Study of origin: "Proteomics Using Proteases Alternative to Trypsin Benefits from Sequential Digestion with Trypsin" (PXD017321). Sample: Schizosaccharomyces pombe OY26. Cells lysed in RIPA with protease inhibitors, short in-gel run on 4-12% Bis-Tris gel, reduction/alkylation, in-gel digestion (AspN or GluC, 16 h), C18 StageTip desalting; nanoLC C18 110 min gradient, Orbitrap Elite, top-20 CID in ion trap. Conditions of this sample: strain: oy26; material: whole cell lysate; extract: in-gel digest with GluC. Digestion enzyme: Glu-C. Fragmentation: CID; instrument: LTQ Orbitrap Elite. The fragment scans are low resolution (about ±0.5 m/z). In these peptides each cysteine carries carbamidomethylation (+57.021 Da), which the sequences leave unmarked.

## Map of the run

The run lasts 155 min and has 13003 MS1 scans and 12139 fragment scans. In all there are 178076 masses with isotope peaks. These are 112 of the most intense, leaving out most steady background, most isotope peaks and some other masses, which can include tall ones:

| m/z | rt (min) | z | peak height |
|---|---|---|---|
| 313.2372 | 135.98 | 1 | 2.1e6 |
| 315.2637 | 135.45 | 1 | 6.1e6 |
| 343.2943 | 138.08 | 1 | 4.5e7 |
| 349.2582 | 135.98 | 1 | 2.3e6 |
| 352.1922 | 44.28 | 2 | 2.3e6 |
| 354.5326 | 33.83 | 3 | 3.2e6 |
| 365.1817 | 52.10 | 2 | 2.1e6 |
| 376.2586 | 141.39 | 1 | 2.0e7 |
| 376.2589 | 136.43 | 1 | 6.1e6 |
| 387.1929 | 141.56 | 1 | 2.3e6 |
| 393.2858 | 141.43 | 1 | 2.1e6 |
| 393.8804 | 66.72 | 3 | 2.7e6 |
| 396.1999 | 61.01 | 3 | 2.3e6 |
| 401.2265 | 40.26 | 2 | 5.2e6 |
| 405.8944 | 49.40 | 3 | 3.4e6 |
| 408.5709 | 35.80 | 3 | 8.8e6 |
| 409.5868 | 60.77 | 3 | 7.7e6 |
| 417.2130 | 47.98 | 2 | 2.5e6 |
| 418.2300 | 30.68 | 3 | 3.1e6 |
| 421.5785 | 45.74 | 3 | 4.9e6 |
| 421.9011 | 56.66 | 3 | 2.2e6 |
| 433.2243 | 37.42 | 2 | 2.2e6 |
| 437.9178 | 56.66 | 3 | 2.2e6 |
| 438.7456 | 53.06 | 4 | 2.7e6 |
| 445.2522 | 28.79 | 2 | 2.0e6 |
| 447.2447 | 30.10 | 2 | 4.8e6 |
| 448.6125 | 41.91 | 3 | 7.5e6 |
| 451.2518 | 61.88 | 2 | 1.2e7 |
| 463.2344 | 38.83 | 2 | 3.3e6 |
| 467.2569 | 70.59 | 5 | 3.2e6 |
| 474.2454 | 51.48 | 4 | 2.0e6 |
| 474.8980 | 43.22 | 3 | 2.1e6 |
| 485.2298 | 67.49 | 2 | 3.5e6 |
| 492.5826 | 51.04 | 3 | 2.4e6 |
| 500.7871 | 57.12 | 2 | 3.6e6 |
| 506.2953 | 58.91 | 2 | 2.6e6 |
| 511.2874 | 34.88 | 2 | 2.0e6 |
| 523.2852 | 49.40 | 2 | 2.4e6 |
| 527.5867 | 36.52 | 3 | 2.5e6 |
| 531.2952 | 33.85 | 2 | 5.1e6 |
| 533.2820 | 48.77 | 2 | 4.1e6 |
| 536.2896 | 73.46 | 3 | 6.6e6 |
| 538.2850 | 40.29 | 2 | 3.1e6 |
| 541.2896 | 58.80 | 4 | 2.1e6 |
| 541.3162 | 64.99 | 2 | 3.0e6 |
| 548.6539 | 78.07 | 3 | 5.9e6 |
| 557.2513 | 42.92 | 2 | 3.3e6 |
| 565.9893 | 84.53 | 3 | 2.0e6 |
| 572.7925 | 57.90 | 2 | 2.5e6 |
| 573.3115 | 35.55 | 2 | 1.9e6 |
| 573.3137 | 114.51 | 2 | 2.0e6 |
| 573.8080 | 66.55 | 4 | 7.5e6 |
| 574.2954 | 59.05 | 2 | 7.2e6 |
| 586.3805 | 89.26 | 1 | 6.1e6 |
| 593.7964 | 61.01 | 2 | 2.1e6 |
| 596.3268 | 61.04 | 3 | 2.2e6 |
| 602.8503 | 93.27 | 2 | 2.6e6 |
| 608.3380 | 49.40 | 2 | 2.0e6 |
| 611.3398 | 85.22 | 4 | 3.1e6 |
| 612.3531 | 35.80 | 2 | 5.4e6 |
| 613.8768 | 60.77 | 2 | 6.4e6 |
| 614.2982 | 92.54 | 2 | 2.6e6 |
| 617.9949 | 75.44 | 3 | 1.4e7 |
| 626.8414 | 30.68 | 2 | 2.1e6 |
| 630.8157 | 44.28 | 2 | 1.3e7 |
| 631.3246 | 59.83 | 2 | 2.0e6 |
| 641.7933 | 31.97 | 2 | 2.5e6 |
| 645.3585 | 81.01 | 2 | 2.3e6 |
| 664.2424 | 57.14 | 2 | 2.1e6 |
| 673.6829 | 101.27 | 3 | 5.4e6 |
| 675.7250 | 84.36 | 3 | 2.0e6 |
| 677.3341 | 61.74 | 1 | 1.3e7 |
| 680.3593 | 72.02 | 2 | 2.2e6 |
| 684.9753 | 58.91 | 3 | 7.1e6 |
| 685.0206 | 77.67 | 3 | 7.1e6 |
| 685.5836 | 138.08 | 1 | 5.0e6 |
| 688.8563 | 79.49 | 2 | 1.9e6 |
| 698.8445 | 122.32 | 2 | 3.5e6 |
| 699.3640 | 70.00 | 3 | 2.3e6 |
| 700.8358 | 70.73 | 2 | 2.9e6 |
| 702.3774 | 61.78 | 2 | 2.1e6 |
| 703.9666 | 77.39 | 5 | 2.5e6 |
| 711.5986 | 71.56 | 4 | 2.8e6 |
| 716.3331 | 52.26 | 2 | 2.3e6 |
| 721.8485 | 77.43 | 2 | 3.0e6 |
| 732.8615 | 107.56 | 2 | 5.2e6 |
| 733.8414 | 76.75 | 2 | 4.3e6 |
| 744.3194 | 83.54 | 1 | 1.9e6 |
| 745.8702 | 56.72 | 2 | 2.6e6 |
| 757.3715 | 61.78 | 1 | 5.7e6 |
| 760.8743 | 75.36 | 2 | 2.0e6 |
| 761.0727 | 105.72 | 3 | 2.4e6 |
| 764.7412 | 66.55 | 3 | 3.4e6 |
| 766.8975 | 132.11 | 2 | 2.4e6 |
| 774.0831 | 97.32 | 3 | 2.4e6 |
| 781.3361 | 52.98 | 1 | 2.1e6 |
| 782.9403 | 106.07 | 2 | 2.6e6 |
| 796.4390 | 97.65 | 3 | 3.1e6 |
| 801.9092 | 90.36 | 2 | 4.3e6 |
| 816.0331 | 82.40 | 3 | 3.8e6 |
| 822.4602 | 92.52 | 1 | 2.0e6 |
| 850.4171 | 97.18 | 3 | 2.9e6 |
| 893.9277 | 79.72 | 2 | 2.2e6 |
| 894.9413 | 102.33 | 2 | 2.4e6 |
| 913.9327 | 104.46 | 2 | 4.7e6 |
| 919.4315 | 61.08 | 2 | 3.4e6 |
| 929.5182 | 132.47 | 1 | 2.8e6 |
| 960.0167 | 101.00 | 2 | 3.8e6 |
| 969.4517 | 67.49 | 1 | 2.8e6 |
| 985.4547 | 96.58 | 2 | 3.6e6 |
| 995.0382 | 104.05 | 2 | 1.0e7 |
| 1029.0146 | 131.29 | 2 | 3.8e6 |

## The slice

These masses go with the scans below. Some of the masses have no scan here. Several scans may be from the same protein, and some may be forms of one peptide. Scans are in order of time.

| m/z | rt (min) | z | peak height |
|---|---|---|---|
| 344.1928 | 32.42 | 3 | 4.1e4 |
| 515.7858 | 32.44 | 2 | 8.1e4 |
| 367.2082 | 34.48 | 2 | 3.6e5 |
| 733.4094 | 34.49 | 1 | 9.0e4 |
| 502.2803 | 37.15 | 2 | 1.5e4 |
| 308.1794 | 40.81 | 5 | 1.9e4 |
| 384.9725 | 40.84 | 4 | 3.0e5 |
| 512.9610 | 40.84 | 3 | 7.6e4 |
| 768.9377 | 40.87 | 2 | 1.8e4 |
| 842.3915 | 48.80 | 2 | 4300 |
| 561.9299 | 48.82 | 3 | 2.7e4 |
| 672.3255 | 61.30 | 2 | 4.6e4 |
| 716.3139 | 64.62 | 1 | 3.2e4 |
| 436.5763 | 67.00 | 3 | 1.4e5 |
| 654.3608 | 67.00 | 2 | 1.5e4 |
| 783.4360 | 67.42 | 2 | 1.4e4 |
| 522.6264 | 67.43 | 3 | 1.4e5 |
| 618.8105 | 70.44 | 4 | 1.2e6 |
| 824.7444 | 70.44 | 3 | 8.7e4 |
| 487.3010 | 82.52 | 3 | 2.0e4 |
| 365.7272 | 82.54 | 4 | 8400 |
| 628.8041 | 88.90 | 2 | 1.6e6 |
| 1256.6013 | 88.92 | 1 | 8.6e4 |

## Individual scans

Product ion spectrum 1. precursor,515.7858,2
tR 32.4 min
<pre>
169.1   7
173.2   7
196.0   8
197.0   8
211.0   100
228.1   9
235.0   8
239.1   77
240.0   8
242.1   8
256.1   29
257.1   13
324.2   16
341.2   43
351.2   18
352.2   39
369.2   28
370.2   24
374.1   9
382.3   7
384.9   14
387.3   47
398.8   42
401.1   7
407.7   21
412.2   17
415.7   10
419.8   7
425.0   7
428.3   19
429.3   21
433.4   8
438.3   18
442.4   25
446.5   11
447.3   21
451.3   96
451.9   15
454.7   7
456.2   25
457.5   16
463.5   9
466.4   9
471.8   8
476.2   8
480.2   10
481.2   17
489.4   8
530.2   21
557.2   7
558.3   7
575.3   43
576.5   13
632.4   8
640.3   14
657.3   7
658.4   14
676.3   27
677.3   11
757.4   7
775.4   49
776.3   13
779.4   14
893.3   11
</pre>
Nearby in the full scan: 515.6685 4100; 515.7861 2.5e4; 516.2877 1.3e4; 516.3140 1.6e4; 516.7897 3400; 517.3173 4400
First choice: VRVTPSRSE, 0.99
Protein: Small ribosomal subunit protein uS3 (rps3, O60128)
Peak identities: b2-17 = 239.1, y7 = 775.4, y5 = 575.3, b7^2+ = 398.8, b2 = 256.1, y6 = 676.3, b4 = 456.2, b8^2+ = 442.4, b4-18 = 438.3, b6 = 640.3, b7-17 = 779.4, y7 13C = 776.3, y6 13C = 677.3, a2 = 228.1, y8^2+ = 466.4, y2 = 235.0, y5-18 = 557.2, y7-18 = 757.4

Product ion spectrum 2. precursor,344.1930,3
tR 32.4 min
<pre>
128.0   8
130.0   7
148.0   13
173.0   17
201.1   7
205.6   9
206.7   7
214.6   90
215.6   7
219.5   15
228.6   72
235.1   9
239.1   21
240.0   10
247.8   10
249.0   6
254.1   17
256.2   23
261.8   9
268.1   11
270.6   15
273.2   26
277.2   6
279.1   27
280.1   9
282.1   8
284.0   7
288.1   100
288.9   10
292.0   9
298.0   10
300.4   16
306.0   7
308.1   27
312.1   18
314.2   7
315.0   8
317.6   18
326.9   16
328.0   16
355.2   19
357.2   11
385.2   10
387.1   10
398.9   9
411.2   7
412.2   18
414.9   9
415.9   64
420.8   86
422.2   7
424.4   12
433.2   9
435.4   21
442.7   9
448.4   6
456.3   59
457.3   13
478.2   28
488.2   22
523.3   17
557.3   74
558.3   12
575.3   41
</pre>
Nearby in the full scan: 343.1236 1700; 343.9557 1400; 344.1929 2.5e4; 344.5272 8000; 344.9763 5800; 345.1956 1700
The same neutral mass as scan 1, at another charge and at about the same time. Recurring here: scan 1's b2, b4, b7^2+, y2 and y5.
First choice: VRVTPSRSE, 0.99
Protein: Small ribosomal subunit protein uS3 (rps3, O60128)
Peak identities: y5^2+ = 288.1, b4^2+ = 228.6, b4 = 456.3, y5 = 575.3, y4 = 478.2, b2 = 256.2, b2-17 = 239.1, b3 = 355.2, y1 = 148.0, b4 13C = 457.3, y2 = 235.1, b7^2+ = 398.9, y1-18 = 130.0, b5^2+ = 277.2

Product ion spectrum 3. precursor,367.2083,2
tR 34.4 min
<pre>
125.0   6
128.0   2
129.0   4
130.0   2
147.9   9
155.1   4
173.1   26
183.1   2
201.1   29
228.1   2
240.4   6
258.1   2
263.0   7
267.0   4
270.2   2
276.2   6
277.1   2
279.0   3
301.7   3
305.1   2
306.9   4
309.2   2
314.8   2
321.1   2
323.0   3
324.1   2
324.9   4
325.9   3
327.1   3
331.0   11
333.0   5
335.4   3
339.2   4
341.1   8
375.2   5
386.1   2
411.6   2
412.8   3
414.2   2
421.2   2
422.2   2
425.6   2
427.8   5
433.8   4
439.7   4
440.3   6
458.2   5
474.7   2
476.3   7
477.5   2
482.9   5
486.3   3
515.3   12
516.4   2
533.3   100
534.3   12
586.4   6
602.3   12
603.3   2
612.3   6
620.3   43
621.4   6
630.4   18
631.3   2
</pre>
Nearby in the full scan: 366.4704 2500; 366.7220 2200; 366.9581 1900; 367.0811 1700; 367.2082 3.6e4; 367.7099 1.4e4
First choice: LSGTVKE, 0.99
Protein: Large ribosomal subunit protein uL11A (rpl1201, P0CT83)
Peak identities: y5 = 533.3, y6 = 620.3, b2 = 201.1, a2 = 173.1, y6-18 = 602.3, y5 13C = 534.3, y5-18 = 515.3, y1 = 147.9, b4-18 = 341.1, y4 = 476.3, y2 = 276.2, b6 = 586.4, b5-18 = 440.3, y6 13C = 621.4, y3 = 375.2, y4 13C = 477.5, y5-18 13C = 516.4

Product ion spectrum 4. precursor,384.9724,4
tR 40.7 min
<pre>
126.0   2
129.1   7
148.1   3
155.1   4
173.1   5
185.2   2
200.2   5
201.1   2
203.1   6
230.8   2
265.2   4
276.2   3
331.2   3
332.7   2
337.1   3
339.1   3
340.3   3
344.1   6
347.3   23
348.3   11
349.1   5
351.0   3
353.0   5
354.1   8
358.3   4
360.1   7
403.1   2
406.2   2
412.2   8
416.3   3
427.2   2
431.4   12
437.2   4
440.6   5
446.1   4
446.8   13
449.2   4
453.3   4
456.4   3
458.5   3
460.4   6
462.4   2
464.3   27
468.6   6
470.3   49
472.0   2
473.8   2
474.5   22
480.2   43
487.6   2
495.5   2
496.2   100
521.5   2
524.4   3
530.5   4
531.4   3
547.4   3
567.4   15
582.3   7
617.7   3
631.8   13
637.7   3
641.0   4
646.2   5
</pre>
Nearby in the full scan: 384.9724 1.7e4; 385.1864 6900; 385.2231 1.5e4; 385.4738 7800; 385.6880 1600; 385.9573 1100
First choice: VARTMRFKSLAKE, 0.99
Protein: Large ribosomal subunit protein uL11A (rpl1201, P0CT83)
Peak identities: b8^2+ = 496.2, y12^3+ = 480.2, b12^3+ = 464.3, y3 = 347.3, b11^2+ = 631.8, y4 = 460.4, y2 = 276.2, y1 = 148.1, y5 = 547.4

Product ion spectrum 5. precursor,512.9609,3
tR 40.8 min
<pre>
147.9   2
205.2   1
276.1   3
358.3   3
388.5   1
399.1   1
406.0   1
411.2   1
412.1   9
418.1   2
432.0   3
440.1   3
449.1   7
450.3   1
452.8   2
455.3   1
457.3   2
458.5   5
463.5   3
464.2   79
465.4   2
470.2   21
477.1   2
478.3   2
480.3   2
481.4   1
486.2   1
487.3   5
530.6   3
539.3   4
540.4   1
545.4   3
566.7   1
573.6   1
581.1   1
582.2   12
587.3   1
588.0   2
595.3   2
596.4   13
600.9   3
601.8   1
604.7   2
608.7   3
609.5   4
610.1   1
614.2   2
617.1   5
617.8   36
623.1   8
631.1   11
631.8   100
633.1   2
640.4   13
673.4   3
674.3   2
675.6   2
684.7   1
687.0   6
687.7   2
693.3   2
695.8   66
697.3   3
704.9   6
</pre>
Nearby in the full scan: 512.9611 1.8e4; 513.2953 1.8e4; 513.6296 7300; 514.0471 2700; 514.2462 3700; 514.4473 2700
The same neutral mass as scan 4, at another charge and at about the same time. Recurring here: that scan's b11^2+, b12^3+ and y2.
First choice: VARTMRFKSLAKE, 0.90
Protein: Large ribosomal subunit protein uL11A (rpl1201, P0CT83)
Peak identities: b11^2+ = 631.8, b12^3+ = 464.2, b12^2+ = 695.8, y7^2+ = 412.1, b9^2+ = 539.3, b7^2+ = 432.0, b6^2+ = 358.3, y2 = 276.1

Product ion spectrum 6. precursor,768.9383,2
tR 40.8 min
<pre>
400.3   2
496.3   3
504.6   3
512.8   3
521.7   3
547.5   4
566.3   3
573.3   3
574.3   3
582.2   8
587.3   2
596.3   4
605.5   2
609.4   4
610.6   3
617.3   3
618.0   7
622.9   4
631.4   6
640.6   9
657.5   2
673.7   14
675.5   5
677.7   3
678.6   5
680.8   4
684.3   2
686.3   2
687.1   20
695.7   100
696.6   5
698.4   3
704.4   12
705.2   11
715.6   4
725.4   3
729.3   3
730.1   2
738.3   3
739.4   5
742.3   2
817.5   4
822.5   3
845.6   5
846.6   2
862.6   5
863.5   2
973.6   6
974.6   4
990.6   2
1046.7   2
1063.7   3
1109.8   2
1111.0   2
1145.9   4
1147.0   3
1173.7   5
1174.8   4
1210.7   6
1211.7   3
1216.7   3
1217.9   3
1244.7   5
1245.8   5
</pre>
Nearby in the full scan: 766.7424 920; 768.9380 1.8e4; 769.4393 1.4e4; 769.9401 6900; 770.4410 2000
First choice: VARTMRFKSLAKE, 0.99
Protein: Large ribosomal subunit protein uL11A (rpl1201, P0CT83)
Peak identities: b12^2+ = 695.7, y10 = 1210.7, b8-17 = 973.6, b7 = 862.6, y6 = 675.5, b7-17 = 845.6, b11-17 = 1244.7, b11-17 13C = 1245.8, b10-17 = 1173.7, b6 = 715.6, y5 = 547.5, b8-17 13C = 974.6, b10-17 13C = 1174.8, b6-17 = 698.4, y7 = 822.5, y10 13C = 1211.7, b7 13C = 863.5, b7-17 13C = 846.6, y6-18 = 657.5, a4 = 400.3, b8 = 990.6

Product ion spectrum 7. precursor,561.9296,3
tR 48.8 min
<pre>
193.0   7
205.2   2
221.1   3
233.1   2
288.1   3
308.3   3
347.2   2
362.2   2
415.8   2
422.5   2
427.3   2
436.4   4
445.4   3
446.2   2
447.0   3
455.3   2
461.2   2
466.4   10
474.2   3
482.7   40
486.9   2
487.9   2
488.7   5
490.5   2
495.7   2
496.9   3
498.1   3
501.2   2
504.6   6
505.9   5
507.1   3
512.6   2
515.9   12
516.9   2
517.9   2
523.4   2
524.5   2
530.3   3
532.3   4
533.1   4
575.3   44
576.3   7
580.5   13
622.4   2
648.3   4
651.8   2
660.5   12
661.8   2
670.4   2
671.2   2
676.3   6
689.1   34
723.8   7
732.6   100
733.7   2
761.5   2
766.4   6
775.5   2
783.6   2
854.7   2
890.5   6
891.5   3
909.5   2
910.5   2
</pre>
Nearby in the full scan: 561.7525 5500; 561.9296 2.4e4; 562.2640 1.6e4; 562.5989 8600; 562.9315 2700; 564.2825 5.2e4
Relative to scan 1, this peptide measures about 653.21 Da heavier. Shared peaks include that scan's y5, y6 and y8^2+.
First choice: GYSGCEVRVTPSRSE, 0.99
Protein: Small ribosomal subunit protein uS3 (rps3, O60128)
Peak identities: y13^2+ = 732.6, y5 = 575.3, y13-18^3+ = 482.7, y12^2+ = 689.1, y10^2+ = 580.5, y11^2+ = 660.5, y9^2+ = 515.9, y8^2+ = 466.4, y5 13C = 576.3, a2 = 193.0, y6 = 676.3, b2 = 221.1, b3 = 308.3

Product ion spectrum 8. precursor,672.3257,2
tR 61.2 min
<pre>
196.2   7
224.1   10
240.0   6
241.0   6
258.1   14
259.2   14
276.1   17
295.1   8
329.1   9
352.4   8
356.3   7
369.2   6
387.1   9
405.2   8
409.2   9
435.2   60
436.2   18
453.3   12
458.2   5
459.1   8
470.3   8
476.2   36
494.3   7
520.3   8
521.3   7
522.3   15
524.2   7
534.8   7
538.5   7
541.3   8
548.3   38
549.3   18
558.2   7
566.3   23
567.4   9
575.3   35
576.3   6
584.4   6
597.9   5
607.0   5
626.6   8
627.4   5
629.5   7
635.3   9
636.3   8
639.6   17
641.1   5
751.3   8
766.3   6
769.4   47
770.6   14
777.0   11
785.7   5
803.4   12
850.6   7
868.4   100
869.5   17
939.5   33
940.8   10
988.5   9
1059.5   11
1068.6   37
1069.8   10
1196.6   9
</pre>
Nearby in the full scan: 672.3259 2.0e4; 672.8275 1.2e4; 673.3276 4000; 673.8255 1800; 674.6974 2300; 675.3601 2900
First choice: AAAAAGQEVVAEQE, 0.99
Protein: Small ribosomal subunit protein uS3 (rps3, O60128)
Peak identities: b10 = 868.4, b9 = 769.4, b12 = 1068.6, y4 = 476.2, y5 = 575.3, b11 = 939.5, b10 13C = 869.5, y2 = 276.1, y2-18 = 258.1, y7 = 803.4, y10 = 1059.5, y9 = 988.5, b13 = 1196.6, y3-18 = 387.1, y3 = 405.2, b9-18 = 751.3, y4-17 = 459.1, b7 = 541.3, b3-18 = 196.2, b7-17 = 524.2, b5 = 356.3, y5-17 = 558.2, y5 13C = 576.3, y4-18 = 458.2

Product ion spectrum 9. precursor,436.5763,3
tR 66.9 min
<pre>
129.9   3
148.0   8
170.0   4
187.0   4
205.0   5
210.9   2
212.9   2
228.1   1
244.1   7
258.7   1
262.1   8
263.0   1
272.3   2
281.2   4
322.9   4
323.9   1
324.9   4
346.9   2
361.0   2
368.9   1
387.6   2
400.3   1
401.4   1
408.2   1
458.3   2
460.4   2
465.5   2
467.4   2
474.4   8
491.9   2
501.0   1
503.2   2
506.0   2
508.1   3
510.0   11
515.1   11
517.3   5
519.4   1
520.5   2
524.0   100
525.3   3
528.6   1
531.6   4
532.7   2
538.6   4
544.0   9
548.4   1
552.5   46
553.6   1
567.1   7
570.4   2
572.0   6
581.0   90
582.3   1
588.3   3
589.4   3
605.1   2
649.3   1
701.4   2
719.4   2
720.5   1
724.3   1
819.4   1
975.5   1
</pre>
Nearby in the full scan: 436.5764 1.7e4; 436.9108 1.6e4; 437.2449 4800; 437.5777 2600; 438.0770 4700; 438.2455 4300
First choice: VKTIFMRAVGGE, 0.99
Protein: Large ribosomal subunit protein uL11A (rpl1201, P0CT83)
Peak identities: b9^2+ = 524.0, b11^2+ = 581.0, b10^2+ = 552.5, b9-18^2+ or b9-17^2+ = 515.1, y1 = 148.0, y3 = 262.1, b8^2+ = 474.4, y3-18 = 244.1, y2 = 205.0, y2-18 = 187.0, y1-18 = 129.9, y6 = 588.3, b5 = 589.4, y7 = 719.4

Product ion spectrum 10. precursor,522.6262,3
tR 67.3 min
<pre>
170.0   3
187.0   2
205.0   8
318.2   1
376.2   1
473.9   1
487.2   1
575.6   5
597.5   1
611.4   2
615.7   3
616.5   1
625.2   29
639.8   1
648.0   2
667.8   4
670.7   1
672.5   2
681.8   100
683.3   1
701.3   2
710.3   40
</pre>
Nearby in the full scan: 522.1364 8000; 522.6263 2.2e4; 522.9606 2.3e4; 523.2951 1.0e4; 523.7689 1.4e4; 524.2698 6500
First choice: IIIRATHTQDVLGE, 0.90
Protein: Small ribosomal subunit protein uS3 (rps3, O60128)
Peak identities: b12^2+ = 681.8, b13^2+ = 710.3, b11^2+ = 625.2, y2 = 205.0, b10^2+ = 575.6

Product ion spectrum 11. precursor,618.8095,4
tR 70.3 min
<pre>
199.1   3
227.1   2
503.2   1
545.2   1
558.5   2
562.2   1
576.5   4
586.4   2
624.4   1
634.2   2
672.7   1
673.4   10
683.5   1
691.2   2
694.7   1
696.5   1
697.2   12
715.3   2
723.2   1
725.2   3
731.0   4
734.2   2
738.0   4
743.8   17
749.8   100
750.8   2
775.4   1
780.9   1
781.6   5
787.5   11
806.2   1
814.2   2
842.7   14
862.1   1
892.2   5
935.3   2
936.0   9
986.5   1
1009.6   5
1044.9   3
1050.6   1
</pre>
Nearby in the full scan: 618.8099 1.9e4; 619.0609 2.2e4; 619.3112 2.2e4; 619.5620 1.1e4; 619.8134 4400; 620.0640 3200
First choice: ILGTAFSVGCTVDGKNPHDVQKE, 0.99
Protein: Large ribosomal subunit protein uL11A (rpl1201, P0CT83)
Peak identities: y21^3+ = 749.8, y21-18^3+ or y21-17^3+ = 743.8, y15^2+ = 842.7, y19^3+ = 697.2, y22^3+ = 787.5, y18^3+ or b7-17 = 673.4, y16^2+ = 892.2, y10^2+ = 576.5, y19^2+ = 1044.9, a2 = 199.1, b2 = 227.1, y11^2+ = 634.2, y13^2+ = 734.2

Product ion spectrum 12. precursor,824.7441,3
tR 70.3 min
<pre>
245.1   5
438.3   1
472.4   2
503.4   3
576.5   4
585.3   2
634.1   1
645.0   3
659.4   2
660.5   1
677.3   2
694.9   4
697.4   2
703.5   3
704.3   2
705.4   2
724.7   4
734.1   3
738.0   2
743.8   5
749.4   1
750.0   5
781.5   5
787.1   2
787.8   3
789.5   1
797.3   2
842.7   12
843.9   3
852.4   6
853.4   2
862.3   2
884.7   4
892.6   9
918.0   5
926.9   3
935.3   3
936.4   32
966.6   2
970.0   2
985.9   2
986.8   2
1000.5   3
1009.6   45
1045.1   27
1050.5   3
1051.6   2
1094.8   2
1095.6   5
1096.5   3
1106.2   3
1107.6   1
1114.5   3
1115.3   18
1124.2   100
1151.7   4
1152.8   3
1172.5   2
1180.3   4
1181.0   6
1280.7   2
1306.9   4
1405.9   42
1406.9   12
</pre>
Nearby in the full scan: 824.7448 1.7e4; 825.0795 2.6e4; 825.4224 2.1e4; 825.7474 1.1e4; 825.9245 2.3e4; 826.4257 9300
The same neutral mass as scan 11, in a different charge state and at about the same time. The peaks in common include that scan's y10^2+, y13^2+ and y15^2+.
First choice: ILGTAFSVGCTVDGKNPHDVQKE, 0.90
Protein: Large ribosomal subunit protein uL11A (rpl1201, P0CT83)
Peak identities: y21-17^2+ = 1115.3, y15^2+ = 842.7, y7 = 852.4, y10 = 1151.7, y10^2+ = 576.5, y22^2+ = 1180.3, y10 13C = 1152.8, y13^2+ = 734.1, y4 = 503.4, y7 13C = 853.4

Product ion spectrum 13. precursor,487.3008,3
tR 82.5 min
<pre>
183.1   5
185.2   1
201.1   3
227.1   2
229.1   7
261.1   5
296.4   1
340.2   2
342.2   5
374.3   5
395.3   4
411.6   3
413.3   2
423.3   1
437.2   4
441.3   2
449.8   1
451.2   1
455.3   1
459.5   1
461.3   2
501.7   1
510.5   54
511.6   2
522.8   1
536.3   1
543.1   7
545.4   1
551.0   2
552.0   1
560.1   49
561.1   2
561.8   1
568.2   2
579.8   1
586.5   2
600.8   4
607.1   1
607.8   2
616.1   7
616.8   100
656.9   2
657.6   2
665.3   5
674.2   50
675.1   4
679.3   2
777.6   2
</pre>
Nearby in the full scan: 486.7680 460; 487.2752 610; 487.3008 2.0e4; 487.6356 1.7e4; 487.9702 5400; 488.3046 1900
First choice: LDLVGGKLKKFLE, 0.99
Protein: Serine O-succinyltransferase (cys2, Q10341)
Peak identities: y11^2+ = 616.8, y9^2+ = 510.5, y12^2+ = 674.2, y10^2+ = 560.1, b2 = 229.1, y2 = 261.1, a2 = 201.1, a4 = 413.3

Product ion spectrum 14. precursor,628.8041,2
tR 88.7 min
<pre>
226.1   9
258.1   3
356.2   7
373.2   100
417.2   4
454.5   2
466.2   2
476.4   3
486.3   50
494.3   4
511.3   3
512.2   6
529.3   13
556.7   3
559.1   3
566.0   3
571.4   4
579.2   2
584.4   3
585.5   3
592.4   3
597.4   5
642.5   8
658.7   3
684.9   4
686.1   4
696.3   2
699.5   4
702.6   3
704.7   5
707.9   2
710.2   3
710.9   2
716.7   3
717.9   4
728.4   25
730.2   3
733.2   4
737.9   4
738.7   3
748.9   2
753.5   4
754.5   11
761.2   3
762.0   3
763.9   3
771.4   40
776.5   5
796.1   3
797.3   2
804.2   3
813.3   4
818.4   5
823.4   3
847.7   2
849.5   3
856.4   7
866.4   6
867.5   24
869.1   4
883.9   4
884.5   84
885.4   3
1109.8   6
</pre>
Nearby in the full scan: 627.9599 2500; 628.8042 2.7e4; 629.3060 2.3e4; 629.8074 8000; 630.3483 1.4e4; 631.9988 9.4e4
First choice: IDNGEIEIPQE, 0.99
Protein: Large ribosomal subunit protein uL11A (rpl1201, P0CT83)
Peak identities: y3 = 373.2, b8 = 884.5, y4 = 486.3, b7 = 771.4, y6 = 728.4, b8-17 = 867.5, b5 = 529.3, b6 = 642.5, y3-17 = 356.2, a8 = 856.4, b5-17 = 512.2, b8-18 = 866.4, y5-18 = 597.4, b8 13C = 885.4, y2-18 = 258.1, b5-18 = 511.3

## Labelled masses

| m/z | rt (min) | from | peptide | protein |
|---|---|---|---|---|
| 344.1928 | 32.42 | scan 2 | VRVTPSRSE | rps3 |
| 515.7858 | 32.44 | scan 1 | VRVTPSRSE | rps3 |
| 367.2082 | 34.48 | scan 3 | LSGTVKE | rpl1201 |
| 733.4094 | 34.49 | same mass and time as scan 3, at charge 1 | LSGTVKE | rpl1201 |
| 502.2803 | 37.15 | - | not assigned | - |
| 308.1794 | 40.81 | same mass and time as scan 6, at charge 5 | VARTMRFKSLAKE | rpl1201 |
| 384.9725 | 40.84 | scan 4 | VARTMRFKSLAKE | rpl1201 |
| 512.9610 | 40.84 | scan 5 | VARTMRFKSLAKE | rpl1201 |
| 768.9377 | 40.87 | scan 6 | VARTMRFKSLAKE | rpl1201 |
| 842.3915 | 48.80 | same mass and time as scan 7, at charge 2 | GYSGCEVRVTPSRSE | rps3 |
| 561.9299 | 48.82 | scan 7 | GYSGCEVRVTPSRSE | rps3 |
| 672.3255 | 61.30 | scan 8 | AAAAAGQEVVAEQE | rps3 |
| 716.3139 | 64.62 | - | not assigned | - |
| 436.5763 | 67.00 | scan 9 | VKTIFMRAVGGE | rpl1201 |
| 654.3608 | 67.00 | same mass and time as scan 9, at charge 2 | VKTIFMRAVGGE | rpl1201 |
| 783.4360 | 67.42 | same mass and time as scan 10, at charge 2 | IIIRATHTQDVLGE | rps3 |
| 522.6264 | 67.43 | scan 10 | IIIRATHTQDVLGE | rps3 |
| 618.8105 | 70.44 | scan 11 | ILGTAFSVGCTVDGKNPHDVQKE | rpl1201 |
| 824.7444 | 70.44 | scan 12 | ILGTAFSVGCTVDGKNPHDVQKE | rpl1201 |
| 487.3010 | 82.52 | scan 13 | LDLVGGKLKKFLE | cys2 |
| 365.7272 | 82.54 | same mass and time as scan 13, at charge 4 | LDLVGGKLKKFLE | cys2 |
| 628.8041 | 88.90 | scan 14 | IDNGEIEIPQE | rpl1201 |
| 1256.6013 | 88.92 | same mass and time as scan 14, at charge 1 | IDNGEIEIPQE | rpl1201 |

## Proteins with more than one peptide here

- Scans 1, 2, 7, 8 and 10: 4 peptides of Small ribosomal subunit protein uS3 (rps3, O60128). These scans cover residues 35-63 and 231-244 of its 249 residues.
- Scans 3, 4, 5, 6, 9, 11, 12 and 14: 5 peptides of Large ribosomal subunit protein uL11A (rpl1201, P0CT83). These scans cover residues 10-21 and 112-165 of its 165 residues.